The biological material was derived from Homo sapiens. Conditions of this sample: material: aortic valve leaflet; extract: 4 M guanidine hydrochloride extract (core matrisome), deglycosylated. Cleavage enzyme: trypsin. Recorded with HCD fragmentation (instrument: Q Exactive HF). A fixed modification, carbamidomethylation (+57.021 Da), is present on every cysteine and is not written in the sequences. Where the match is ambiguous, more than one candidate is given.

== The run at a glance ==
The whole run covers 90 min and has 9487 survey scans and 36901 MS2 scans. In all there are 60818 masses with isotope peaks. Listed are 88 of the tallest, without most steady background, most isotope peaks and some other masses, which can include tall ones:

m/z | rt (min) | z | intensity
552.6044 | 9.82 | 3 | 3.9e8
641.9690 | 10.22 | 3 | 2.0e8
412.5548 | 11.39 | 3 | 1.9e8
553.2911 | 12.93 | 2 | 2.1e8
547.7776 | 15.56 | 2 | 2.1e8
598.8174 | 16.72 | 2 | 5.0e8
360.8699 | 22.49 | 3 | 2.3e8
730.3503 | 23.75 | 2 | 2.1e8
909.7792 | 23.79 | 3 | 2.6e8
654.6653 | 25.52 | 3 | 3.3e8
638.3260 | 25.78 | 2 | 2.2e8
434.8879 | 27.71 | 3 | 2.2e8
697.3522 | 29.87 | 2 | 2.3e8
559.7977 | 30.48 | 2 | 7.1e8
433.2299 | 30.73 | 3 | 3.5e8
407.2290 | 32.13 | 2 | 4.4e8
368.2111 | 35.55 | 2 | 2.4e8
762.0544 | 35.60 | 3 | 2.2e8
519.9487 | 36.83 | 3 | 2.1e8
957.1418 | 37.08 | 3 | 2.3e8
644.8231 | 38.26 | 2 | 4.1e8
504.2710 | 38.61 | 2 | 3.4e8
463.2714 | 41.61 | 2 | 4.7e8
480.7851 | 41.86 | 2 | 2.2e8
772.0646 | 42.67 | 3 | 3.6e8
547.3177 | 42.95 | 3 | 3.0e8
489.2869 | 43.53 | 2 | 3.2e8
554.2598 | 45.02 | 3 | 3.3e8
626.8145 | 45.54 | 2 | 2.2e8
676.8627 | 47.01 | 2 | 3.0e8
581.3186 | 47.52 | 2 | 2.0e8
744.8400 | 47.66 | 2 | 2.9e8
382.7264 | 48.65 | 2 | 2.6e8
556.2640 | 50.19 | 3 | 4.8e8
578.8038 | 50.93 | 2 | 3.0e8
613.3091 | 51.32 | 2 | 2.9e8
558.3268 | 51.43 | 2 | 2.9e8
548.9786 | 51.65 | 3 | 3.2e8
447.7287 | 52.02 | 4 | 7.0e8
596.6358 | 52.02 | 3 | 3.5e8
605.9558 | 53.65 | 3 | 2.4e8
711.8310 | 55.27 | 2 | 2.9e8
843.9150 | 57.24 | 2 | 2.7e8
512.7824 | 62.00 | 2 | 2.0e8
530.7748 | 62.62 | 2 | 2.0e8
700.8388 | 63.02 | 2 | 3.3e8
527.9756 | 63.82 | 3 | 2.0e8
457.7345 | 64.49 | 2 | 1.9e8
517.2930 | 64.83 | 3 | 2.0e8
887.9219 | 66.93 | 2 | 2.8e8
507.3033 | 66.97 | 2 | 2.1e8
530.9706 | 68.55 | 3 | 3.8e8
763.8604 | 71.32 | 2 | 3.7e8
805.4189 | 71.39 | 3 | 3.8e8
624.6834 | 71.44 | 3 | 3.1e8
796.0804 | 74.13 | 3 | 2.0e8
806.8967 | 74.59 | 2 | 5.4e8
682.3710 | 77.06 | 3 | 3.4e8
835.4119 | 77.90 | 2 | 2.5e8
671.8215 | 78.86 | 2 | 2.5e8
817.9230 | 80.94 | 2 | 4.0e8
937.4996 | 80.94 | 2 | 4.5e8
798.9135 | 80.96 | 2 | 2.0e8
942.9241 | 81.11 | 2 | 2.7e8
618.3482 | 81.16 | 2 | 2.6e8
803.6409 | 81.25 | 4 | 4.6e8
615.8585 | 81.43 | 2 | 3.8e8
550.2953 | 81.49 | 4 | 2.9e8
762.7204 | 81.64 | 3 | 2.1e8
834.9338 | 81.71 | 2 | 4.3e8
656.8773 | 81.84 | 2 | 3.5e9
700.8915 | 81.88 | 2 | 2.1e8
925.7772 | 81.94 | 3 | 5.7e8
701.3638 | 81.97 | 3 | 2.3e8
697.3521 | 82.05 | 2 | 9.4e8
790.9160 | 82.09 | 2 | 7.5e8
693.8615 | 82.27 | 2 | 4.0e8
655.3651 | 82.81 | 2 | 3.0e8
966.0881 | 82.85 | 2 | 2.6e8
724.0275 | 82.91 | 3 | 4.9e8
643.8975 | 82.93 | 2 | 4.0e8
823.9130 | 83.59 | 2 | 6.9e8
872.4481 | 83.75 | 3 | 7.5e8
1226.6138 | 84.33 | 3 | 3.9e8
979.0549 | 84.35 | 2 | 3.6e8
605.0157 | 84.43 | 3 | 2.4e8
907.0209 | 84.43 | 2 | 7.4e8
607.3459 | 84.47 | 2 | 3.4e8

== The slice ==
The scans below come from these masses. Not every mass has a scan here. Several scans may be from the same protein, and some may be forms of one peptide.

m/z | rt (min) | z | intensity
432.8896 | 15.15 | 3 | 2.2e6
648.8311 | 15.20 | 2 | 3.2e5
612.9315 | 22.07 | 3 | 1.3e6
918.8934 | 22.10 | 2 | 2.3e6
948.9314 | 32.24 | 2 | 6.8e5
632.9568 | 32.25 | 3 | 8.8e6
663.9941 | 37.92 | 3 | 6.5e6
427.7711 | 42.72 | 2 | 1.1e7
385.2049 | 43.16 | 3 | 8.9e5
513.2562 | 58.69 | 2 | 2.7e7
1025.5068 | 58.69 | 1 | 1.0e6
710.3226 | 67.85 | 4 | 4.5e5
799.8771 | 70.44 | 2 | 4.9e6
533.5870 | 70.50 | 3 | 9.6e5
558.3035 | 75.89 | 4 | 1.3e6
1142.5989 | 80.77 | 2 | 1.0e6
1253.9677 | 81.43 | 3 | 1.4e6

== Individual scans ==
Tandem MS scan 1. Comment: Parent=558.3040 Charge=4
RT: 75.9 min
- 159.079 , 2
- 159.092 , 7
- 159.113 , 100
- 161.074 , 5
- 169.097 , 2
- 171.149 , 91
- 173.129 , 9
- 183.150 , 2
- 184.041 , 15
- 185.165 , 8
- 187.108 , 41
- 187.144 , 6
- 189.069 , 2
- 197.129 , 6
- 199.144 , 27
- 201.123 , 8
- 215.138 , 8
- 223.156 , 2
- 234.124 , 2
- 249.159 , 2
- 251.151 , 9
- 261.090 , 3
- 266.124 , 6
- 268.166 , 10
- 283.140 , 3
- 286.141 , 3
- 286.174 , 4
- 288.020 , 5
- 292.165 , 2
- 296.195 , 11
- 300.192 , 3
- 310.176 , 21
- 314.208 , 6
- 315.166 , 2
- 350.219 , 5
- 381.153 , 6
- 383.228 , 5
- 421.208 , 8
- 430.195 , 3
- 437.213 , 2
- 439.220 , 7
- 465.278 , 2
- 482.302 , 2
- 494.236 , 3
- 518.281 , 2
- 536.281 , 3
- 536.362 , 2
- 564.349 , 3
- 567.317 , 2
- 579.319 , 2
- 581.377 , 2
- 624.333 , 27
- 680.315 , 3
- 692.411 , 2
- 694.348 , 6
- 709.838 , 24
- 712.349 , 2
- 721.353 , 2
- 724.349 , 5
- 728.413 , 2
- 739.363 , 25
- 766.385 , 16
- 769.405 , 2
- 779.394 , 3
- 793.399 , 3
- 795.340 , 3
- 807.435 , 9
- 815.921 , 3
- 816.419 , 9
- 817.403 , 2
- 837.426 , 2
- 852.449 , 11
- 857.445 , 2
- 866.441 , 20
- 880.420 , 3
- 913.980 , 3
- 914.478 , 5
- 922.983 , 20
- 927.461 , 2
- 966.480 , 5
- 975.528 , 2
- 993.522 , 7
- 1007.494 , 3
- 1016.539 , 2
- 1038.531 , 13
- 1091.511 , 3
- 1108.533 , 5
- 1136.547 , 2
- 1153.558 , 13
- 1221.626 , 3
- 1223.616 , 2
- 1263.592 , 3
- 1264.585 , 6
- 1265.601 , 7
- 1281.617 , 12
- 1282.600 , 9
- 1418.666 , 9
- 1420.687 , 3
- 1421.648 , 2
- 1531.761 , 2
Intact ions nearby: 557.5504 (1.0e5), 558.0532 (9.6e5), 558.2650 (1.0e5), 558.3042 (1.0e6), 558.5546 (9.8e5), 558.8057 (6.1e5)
Peak assignments:
310.176	y2
439.220	y3
567.317	y4
624.333	y5
816.419	y13++
1016.539	y17++
199.144	b2
286.174	b3
292.165	y2-H2O
421.208	y3-H2O
721.353	y6-NH3
914.478	y15-H2O++
268.166	b3-H2O
171.149	a2
296.195	VLT-H2O internal
300.192	SVL internal
314.208	VLT internal
315.166	GKE internal
381.153	HQD internal
159.092	immonium W
Proposed sequence: VVSVLTVVHQDW[+15.9949]LNGKEYK
Match confidence: 35%
Runners-up: VVSVLTVVH[+15.9949]QDWLNGKEYK [5%]
These differ only in where the modification sits.

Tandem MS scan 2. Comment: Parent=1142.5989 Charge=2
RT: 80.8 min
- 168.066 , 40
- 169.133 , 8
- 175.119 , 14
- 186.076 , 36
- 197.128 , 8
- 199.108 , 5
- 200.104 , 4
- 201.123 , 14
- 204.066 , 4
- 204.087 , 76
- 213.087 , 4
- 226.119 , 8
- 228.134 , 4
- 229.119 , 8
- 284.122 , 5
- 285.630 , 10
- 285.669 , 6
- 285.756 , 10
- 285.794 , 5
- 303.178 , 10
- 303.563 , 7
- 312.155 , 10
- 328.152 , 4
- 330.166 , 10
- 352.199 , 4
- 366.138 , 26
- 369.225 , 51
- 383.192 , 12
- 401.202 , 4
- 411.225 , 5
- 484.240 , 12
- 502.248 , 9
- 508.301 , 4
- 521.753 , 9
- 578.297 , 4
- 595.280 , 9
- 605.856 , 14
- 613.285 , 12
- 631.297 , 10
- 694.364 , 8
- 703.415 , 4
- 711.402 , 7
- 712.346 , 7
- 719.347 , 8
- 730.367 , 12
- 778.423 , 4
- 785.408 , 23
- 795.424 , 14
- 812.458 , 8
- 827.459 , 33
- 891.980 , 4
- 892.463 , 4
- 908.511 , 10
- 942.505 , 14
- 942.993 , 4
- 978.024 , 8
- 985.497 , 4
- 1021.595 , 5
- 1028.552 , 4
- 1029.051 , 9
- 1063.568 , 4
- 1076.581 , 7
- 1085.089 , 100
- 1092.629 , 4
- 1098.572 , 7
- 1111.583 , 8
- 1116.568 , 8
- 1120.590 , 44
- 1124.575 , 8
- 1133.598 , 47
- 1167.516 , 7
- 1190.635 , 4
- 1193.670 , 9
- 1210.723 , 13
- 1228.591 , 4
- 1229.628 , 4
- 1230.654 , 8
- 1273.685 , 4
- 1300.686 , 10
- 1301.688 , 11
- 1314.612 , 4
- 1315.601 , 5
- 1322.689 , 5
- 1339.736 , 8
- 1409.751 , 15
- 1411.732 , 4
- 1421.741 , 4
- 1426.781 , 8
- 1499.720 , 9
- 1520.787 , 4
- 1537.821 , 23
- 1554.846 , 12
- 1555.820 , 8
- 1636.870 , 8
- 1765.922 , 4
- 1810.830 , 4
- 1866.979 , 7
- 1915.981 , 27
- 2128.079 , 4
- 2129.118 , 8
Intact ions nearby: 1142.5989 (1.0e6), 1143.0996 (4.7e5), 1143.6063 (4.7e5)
Peak assignments:
175.119	y1
369.225	y3
711.402	y5
812.458	y6
1210.723	y10
605.856	y10++
1339.736	y11
1426.781	y12
1554.846	y13
827.459	y14++
891.980	y15++
942.505	y16++
978.024	y17++
1028.552	y18++
1085.089	y19++
229.119	b2
330.166	b3
401.202	b4
502.248	b5
631.297	b6
730.367	b7
1915.981	b17
352.199	y3-NH3
508.301	y4-NH3
795.424	y6-NH3
908.511	y7-NH3
1021.595	y8-NH3
1092.629	y9-NH3
1193.670	y10-NH3
1409.751	y12-NH3
1537.821	y13-NH3
1636.870	y14-NH3
1765.922	y15-NH3
1866.979	y16-NH3
1076.581	y19-NH3++
312.155	b3-H2O
383.192	b4-H2O
484.240	b5-H2O
613.285	b6-H2O
712.346	b7-H2O
1228.591	b12-H2O
201.123	a2
1133.598	parent-H2O++
228.134	VQ internal
1029.051	y18++ 13C
Proposed sequence: DLTATEVQSETALLTWRPPR
Match confidence: 99%
Runners-up: none close

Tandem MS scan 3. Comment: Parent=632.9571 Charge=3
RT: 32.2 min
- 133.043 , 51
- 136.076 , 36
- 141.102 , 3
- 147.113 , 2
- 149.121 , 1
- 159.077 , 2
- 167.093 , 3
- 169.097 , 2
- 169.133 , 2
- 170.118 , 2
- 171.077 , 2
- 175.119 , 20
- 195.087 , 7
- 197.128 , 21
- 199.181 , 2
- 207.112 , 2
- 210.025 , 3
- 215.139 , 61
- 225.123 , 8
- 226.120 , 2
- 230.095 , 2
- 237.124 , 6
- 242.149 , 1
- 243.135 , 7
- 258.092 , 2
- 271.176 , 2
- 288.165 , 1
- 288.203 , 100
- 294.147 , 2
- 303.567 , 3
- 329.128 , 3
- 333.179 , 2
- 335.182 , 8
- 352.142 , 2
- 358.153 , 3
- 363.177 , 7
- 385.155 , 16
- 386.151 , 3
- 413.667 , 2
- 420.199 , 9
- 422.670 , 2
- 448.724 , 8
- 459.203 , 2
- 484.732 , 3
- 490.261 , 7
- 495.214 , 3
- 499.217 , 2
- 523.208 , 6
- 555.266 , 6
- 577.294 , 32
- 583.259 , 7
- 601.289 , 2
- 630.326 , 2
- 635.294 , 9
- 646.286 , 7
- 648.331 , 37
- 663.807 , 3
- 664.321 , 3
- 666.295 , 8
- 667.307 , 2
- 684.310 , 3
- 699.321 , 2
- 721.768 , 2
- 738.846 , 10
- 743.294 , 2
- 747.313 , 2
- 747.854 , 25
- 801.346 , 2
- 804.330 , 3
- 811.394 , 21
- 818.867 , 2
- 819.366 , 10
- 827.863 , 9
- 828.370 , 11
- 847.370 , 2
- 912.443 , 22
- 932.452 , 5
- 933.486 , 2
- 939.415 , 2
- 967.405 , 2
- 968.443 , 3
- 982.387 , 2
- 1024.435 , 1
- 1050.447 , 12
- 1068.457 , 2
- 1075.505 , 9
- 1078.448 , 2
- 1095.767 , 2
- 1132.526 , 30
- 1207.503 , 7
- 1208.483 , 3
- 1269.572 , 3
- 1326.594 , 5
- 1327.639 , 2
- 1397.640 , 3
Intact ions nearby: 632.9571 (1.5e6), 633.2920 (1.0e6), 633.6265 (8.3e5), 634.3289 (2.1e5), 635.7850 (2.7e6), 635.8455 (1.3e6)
Peak assignments:
175.119	y1
288.203	y2
490.261	y4
577.294	y5
648.331	y6
811.394	y7
912.443	y8
1075.505	y9
1132.526	y10
1269.572	y11
635.294	y11++
1326.594	y12
663.807	y12++
1397.640	y13
699.321	y13++
747.854	y14++
827.863	y15++
243.135	b2
271.176	y2-NH3
237.124	y4-NH3++
630.326	y6-H2O
738.846	y14-H2O++
818.867	y15-H2O++
225.123	b2-H2O
385.155	b3-H2O
967.405	b9-H2O
1068.457	b10-H2O
215.139	a2
141.102	PA-CO internal
159.077	AS internal
167.093	GH-CO internal
169.097	PA internal
195.087	GH internal
226.120	PAG internal
230.095	CP-CO internal
258.092	CP internal
329.128	CPA internal
358.153	HGY internal
363.177	PAGH internal
386.151	CPAG internal
420.199	PAGHG internal
499.217	YTYA internal
583.259	PAGHGY internal
133.043	immonium C(cam)
136.076	immonium Y
828.370	y15++ 13C
Proposed sequence: EICPAGHGYTYASSDIR
Match confidence: 99%
Runners-up: none close

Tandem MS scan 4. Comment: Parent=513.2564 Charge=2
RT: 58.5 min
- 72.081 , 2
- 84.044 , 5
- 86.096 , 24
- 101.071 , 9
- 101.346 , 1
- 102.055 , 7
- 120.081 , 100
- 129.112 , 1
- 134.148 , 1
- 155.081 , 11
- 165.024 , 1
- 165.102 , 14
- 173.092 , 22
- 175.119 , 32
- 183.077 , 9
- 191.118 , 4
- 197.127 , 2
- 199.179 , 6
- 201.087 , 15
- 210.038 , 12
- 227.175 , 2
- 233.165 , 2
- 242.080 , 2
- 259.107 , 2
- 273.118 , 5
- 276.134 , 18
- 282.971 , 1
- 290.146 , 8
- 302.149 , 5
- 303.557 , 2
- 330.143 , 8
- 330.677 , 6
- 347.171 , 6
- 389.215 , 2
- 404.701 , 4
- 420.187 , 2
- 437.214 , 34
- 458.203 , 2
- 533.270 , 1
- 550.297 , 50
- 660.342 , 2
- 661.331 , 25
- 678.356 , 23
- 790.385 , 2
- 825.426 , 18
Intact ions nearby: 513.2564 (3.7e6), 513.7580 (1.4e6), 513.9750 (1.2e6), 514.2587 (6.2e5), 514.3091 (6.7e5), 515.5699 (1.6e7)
Peak assignments:
175.119	y1
290.146	y2
437.214	y3
550.297	y4
678.356	y5
825.426	y6
201.087	b2
273.118	y2-NH3
420.187	y3-NH3
533.270	y4-NH3
660.342	y5-H2O
661.331	y5-NH3
330.677	y5-H2O++
404.701	y6-NH3++
183.077	b2-H2O
330.143	b3-H2O
458.203	b4-H2O
102.055	a1
173.092	a2
276.134	FQ internal
347.171	AFQ internal
389.215	FQL internal
84.044	immonium E-H2O
86.096	immonium L/I
101.071	immonium Q
120.081	immonium F
129.112	immonium R
Proposed sequence: EAFQLFDR
Match confidence: 99%
Runners-up: none close

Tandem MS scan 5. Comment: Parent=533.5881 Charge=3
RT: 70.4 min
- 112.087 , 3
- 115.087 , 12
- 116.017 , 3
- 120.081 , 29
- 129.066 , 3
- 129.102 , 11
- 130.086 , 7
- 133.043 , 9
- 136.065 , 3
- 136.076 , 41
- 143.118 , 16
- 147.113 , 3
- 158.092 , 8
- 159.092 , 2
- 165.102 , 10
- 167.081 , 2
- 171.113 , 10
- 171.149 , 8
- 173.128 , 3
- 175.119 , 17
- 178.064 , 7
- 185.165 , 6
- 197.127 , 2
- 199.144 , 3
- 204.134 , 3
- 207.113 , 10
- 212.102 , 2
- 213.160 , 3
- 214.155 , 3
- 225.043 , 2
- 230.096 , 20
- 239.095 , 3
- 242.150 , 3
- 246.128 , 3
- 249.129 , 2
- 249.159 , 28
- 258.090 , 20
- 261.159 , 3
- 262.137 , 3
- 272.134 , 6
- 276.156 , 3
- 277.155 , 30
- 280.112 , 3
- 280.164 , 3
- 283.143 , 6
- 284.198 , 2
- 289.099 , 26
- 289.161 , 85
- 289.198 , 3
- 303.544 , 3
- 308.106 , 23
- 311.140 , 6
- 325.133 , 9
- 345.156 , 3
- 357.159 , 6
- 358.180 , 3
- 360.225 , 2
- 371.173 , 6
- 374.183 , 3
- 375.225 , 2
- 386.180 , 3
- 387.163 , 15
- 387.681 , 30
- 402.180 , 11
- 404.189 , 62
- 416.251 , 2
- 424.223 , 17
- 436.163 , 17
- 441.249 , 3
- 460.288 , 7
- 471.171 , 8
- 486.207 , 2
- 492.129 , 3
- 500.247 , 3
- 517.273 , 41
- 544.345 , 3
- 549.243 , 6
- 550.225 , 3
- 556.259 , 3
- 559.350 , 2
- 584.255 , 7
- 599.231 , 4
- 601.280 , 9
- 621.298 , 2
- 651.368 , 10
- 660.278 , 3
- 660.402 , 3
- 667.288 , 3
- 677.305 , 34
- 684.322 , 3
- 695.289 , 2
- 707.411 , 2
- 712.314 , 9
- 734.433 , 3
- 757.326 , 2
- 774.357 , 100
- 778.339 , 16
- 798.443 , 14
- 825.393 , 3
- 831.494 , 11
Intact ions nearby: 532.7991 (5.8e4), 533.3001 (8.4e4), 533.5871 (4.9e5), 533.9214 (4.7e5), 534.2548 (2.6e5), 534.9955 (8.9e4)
Peak assignments:
175.119	y1
289.161	y3
404.189	y4
517.273	y5
677.305	y6
774.357	y7
387.681	y7++
277.155	b2
424.223	b3
584.255	b4
712.314	b5
825.393	b6
158.092	y1-NH3
272.134	y3-NH3
386.180	y4-H2O
387.163	y4-NH3
500.247	y5-NH3
660.278	y6-NH3
757.326	y7-NH3
695.289	b5-NH3
249.159	a2
556.259	a4
684.322	a5
214.155	QI-CO internal
230.096	PC-CO internal
242.150	QI internal
258.090	PC internal
280.112	FC-CO internal
283.143	YF-CO internal
289.099	CQ internal
308.106	FC internal
311.140	YF internal
371.173	IPC internal
402.180	CQI internal
436.163	FCQ internal
471.171	YFC internal
599.231	YFCQ internal
112.087	immonium R-NH3
120.081	immonium F
133.043	immonium C(cam)
136.076	immonium Y
Proposed sequence: IYFCQIPCLN[+0.9840]GGR
Match confidence: 99%
Runners-up: none close

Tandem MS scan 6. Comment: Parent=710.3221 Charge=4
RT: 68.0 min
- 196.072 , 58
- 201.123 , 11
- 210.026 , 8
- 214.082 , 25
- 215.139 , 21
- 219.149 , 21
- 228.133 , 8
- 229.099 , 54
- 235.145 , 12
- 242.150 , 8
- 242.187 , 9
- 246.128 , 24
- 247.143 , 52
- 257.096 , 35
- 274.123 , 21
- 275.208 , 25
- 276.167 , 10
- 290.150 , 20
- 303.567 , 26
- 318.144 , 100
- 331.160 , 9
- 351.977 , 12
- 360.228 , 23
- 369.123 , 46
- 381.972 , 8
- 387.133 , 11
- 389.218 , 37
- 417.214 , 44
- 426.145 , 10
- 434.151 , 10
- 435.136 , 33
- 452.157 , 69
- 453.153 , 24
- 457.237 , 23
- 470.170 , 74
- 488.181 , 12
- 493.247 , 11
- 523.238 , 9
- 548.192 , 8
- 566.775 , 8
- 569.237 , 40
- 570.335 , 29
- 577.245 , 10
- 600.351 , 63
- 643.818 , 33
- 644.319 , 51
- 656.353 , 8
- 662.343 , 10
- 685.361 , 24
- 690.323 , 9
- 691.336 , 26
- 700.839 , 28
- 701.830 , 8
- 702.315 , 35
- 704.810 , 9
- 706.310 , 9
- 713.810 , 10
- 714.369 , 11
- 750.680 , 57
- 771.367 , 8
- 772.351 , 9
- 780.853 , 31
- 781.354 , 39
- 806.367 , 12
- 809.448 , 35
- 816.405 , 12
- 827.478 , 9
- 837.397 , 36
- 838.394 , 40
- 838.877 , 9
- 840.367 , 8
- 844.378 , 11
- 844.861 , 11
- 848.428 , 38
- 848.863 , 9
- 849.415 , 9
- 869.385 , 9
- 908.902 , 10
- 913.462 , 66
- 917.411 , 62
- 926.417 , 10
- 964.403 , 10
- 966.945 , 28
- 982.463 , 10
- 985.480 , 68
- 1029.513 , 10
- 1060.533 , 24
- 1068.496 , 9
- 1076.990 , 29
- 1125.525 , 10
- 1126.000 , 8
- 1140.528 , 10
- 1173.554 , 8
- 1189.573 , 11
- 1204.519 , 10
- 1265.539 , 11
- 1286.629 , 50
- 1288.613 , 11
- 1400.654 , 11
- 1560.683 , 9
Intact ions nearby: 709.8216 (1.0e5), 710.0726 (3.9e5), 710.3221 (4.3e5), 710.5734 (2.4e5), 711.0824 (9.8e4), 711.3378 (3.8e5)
Peak assignments:
275.208	y2
570.335	y5
685.361	y6
848.428	y7
985.480	y8
493.247	y8++
566.775	y9++
1189.573	y10
1286.629	y11
643.818	y11++
700.839	y12++
780.853	y13++
837.397	y14++
917.411	y15++
966.945	y16++
1076.990	y18++
1125.525	y19++
750.680	y19+++
274.123	b2
908.902	y15-NH3++
246.128	a2
318.144	PGY internal
417.214	VPGY internal
434.151	CLC internal
548.192	CLCN internal
577.245	PGYVC internal
644.319	y11++ 13C
781.354	y13++ 13C
Proposed sequence: CLN[+0.9840]TVPGYVCLCNPGFHYDASHKK
Match confidence: 80%
Runners-up: CLNTVPGYVCLCNPGFHYDASHKK isolated at M+1 [10%]
The extra dalton could be deamidation or an isotope peak.

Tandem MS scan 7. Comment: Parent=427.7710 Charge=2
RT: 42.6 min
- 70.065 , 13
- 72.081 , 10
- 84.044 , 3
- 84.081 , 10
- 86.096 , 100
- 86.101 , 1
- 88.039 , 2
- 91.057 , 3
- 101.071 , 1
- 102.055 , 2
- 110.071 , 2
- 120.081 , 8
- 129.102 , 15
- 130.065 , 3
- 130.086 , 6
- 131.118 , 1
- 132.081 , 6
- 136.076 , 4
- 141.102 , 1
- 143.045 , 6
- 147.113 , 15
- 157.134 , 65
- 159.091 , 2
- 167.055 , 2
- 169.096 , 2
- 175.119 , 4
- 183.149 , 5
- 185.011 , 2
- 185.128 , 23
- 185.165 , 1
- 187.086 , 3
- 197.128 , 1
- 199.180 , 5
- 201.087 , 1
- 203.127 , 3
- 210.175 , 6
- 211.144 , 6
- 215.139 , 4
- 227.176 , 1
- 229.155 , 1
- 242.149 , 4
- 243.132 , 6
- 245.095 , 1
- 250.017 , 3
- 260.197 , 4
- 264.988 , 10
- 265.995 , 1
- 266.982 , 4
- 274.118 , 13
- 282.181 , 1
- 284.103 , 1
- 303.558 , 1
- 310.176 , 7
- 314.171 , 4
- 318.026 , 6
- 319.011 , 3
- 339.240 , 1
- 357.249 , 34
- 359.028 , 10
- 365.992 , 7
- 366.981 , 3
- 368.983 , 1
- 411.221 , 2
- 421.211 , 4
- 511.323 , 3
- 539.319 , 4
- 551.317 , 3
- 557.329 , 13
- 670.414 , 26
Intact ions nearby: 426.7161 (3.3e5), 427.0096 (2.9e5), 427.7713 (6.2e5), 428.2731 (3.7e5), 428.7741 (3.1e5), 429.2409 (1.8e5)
Peak assignments:
147.113	y1
260.197	y2
357.249	y3
557.329	y5
670.414	y6
185.128	b2
129.102	y1-H2O
130.086	y1-NH3
339.240	y3-H2O
539.319	y5-H2O
157.134	a2
141.102	AP-CO internal
169.096	AP internal
183.149	PL-CO internal
199.180	LL-CO internal
201.087	EA internal
211.144	PL internal
215.139	LE-CO internal
227.176	LL internal
243.132	LE internal
282.181	APL internal
314.171	LEA internal
411.221	LEAP internal
70.065	immonium P
84.044	immonium E-H2O
84.081	immonium K-NH3
86.096	immonium L/I
102.055	immonium E
Proposed sequence: ALLEAPLK
Match confidence: 98%
Runners-up: none close

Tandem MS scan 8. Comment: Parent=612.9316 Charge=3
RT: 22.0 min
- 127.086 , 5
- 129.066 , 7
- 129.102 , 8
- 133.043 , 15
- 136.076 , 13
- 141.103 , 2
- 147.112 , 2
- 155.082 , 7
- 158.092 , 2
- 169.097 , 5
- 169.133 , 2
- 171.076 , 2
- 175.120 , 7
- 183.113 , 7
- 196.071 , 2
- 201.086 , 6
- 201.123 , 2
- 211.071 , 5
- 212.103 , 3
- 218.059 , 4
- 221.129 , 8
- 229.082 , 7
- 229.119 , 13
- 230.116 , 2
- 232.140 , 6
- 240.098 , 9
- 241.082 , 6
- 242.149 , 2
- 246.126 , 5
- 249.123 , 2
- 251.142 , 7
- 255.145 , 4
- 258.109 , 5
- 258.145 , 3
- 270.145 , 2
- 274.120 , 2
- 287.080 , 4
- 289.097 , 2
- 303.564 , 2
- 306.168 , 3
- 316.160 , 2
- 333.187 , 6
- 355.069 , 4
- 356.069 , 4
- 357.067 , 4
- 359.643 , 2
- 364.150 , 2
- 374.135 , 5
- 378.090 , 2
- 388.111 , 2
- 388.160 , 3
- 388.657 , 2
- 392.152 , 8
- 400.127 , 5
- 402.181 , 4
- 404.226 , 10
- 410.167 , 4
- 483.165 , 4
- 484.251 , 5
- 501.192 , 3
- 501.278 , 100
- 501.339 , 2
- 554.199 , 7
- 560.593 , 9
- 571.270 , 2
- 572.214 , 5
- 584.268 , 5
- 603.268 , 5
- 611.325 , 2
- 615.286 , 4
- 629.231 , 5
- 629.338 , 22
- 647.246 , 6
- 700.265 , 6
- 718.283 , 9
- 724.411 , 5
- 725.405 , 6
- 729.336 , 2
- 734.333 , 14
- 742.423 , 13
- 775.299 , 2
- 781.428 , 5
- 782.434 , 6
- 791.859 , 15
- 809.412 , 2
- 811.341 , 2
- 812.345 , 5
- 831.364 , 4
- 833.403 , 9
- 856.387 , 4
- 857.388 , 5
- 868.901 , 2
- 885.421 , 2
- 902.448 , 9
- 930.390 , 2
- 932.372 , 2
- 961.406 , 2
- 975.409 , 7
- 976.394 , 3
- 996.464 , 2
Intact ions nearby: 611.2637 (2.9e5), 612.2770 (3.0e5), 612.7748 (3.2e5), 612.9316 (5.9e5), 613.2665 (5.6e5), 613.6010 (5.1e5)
Peak assignments:
175.120	y1
232.140	y2
333.187	y3
404.226	y4
501.278	y5
251.142	y5++
629.338	y6
742.423	y7
902.448	y8
258.109	b2
647.246	b6
718.283	b7
775.299	b8
158.092	y1-NH3
316.160	y3-NH3
484.251	y5-NH3
611.325	y6-H2O
306.168	y6-H2O++
724.411	y7-H2O
885.421	y8-NH3
615.286	y12-H2O++
240.098	b2-H2O
241.082	b2-NH3
400.127	b3-H2O
572.214	b5-H2O
629.231	b6-H2O
700.265	b7-H2O
230.116	a2
129.066	AG internal
141.103	PA-CO internal
169.097	PA internal
218.059	GC internal
242.149	LQ internal
246.126	CL-CO internal
270.145	PAT internal
274.120	CL internal
289.097	QC internal
378.090	GCC internal
402.181	CLQ internal
133.043	immonium C(cam)
Proposed sequence: EQCTAGAGCCLQPATGR
Match confidence: 99%
Runners-up: none close

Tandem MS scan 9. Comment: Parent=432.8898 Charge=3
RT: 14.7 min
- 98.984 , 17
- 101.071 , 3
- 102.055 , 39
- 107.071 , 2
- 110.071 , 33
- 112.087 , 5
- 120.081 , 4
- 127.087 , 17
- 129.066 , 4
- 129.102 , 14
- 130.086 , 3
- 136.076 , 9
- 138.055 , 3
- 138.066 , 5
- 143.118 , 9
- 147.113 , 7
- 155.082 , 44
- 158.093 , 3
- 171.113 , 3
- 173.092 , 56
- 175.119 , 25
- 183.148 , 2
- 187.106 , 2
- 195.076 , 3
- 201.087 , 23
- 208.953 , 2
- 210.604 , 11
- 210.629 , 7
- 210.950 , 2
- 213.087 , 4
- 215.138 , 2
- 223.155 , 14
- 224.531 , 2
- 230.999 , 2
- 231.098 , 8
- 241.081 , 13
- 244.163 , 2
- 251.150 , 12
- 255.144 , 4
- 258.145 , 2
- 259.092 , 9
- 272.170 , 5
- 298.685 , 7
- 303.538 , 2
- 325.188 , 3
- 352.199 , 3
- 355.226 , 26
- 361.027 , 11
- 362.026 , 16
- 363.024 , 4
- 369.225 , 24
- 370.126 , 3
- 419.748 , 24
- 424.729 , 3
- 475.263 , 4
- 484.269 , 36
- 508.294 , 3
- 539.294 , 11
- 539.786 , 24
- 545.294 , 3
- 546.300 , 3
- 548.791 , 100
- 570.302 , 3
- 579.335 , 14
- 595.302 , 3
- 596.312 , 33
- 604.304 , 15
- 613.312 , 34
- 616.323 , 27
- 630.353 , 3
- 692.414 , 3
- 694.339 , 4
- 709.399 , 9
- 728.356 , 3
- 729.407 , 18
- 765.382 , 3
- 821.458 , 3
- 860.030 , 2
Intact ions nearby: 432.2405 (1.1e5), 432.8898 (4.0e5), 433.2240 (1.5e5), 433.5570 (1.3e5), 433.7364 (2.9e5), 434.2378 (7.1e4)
Peak assignments:
175.119	y1
272.170	y2
369.225	y3
298.685	y5++
355.226	y6++
419.748	y7++
484.269	y8++
548.791	y9++
613.312	y10++
201.087	b2
158.093	y1-NH3
255.144	y2-NH3
352.199	y3-NH3
508.294	y4-NH3
579.335	y5-NH3
692.414	y6-NH3
821.458	y7-NH3
475.263	y8-H2O++
539.786	y9-H2O++
604.304	y10-H2O++
173.092	a2
231.098	EE-CO internal
241.081	EE-H2O internal
259.092	EE internal
102.055	immonium E
112.087	immonium R-NH3
Proposed sequence: AEEEELARPPR
Match confidence: 99%
Runners-up: none close

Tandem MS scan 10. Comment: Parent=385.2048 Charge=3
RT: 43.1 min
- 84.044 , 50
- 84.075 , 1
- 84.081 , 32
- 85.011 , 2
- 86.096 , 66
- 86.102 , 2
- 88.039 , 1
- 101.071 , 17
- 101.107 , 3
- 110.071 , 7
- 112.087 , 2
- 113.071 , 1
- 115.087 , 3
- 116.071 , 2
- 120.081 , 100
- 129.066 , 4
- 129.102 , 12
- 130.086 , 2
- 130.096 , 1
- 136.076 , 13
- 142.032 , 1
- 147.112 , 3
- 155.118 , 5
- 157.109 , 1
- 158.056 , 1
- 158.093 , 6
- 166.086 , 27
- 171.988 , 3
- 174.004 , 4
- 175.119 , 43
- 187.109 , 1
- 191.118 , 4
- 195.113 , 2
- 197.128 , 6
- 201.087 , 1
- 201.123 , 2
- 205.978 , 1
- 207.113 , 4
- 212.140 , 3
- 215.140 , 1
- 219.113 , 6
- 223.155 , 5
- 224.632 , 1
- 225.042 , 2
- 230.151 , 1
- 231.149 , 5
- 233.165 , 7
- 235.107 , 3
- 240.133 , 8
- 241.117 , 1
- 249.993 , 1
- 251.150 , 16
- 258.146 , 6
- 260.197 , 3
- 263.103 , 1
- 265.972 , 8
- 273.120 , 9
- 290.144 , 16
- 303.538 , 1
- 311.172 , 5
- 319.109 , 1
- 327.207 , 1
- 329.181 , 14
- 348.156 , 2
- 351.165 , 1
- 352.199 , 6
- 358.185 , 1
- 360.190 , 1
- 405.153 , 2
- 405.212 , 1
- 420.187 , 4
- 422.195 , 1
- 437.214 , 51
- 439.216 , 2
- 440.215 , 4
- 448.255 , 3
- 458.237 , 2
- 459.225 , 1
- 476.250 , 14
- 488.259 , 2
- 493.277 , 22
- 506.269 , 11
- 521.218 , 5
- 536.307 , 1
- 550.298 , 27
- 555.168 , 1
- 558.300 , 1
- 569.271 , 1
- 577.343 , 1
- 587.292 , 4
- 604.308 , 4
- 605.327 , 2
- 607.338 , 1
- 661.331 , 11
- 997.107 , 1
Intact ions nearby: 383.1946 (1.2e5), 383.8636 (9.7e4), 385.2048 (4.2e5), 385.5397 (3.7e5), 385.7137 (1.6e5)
Compared with scan 4, this peptide measures about 128.09 Da heavier. Shared peaks include scan 4's y1, y2, y3 and y4. Moved by the same mass: that scan's b2 to 329.181 (b3 here).
Peak assignments:
175.119	y1
290.144	y2
437.214	y3
219.113	y3++
550.298	y4
258.146	b2
329.181	b3
476.250	b4
604.308	b5
157.109	y1-H2O
158.093	y1-NH3
273.120	y2-NH3
420.187	y3-NH3
661.331	y5-NH3
240.133	b2-H2O
241.117	b2-NH3
311.172	b3-H2O
458.237	b4-H2O
459.225	b4-NH3
101.107	a1
230.151	a2
448.255	a4
201.087	EA internal
235.107	FD-CO internal
263.103	FD internal
348.156	EAF internal
84.044	immonium E-H2O
84.081	immonium K-NH3
86.096	immonium L/I
88.039	immonium D
101.071	immonium Q
112.087	immonium R-NH3
120.081	immonium F
Proposed sequence: KEAFQLFDR
Match confidence: 99%
Runners-up: none close

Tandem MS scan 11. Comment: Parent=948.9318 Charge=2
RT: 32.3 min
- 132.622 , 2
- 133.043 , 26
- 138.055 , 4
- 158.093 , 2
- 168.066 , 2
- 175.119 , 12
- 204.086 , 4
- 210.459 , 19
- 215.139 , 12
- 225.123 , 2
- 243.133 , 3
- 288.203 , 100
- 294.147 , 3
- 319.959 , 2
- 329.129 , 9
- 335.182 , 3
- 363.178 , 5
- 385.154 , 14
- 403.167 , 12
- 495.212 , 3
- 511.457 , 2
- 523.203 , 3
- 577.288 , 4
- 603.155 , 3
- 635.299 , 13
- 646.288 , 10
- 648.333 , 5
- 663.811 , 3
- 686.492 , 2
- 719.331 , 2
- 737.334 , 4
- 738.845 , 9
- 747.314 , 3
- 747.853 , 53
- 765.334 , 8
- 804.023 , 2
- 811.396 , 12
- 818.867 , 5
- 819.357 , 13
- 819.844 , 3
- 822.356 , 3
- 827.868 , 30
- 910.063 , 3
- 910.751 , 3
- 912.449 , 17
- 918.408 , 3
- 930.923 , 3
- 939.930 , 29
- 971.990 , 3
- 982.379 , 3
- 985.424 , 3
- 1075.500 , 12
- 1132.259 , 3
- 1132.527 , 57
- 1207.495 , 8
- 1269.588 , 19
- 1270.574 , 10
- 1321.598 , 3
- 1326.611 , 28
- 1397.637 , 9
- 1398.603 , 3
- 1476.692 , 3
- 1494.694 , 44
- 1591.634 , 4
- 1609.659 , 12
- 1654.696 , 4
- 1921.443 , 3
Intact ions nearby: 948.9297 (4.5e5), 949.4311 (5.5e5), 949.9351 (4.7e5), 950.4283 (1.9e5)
Same neutral mass as scan 3, in a different charge state and at about the same time. Shared peaks include that scan's y10, y11, y11++, y12, y12++, y13, y14++ and y15++.
Peak assignments:
175.119	y1
288.203	y2
577.288	y5
648.333	y6
811.396	y7
912.449	y8
1075.500	y9
1132.527	y10
1269.588	y11
635.299	y11++
1326.611	y12
663.811	y12++
1397.637	y13
1494.694	y14
747.853	y14++
827.868	y15++
243.133	b2
403.167	b3
765.334	b7
822.356	b8
985.424	b9
1609.659	b15
158.093	y1-NH3
1476.692	y14-H2O
738.845	y14-H2O++
818.867	y15-H2O++
819.357	y15-NH3++
225.123	b2-H2O
385.154	b3-H2O
747.314	b7-H2O
1591.634	b15-H2O
215.139	a2
939.930	parent-H2O++
329.129	CPA internal
363.178	PAGH internal
133.043	immonium C(cam)
Proposed sequence: EICPAGHGYTYASSDIR
Match confidence: 99%
Runners-up: none close

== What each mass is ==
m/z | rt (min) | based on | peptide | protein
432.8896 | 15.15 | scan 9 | AEEEELARPPR | LTBP2
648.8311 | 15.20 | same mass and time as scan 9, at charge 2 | AEEEELARPPR | LTBP2
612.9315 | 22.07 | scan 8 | EQCTAGAGCCLQPATGR | TNC
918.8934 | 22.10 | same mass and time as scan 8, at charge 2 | EQCTAGAGCCLQPATGR | TNC
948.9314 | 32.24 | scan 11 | EICPAGHGYTYASSDIR | LTBP2
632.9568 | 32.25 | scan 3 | EICPAGHGYTYASSDIR | LTBP2
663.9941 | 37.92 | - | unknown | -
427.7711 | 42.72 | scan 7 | ALLEAPLK | LTBP2
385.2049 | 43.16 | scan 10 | KEAFQLFDR | MYL6
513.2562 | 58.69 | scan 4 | EAFQLFDR | MYL6
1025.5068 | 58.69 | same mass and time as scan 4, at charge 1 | EAFQLFDR | MYL6
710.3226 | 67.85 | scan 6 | CLN[+0.9840]TVPGYVCLCNPGFHYDASHKK (uncertain) | LTBP2
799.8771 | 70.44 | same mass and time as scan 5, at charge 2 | IYFCQIPCLN[+0.9840]GGR | LTBP2
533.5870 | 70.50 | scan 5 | IYFCQIPCLN[+0.9840]GGR | LTBP2
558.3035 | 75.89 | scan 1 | VVSVLTVVHQDW[+15.9949]LNGKEYK (only a guess) | IGHG2, if the peptide is right
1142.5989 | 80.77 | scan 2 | DLTATEVQSETALLTWRPPR | TNC
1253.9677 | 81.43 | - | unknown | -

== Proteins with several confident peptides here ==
- Scans 2 and 8: 2 peptides of Tenascin (TNC, P24821). These scans cover residues 138-154 and 1892-1911 of its 2201 residues.
- Scans 3, 5, 6, 7, 9 and 11: 5 peptides of Latent-transforming growth factor beta-binding protein 2 (LTBP2, Q14767). These scans cover residues 397-409, 447-454, 722-738, 744-754 and 1502-1525 of its 1821 residues.
- Scans 4 and 10: 2 peptides of Myosin light polypeptide 6 (MYL6, P60660). These scans cover residues 13-21 of its 151 residues.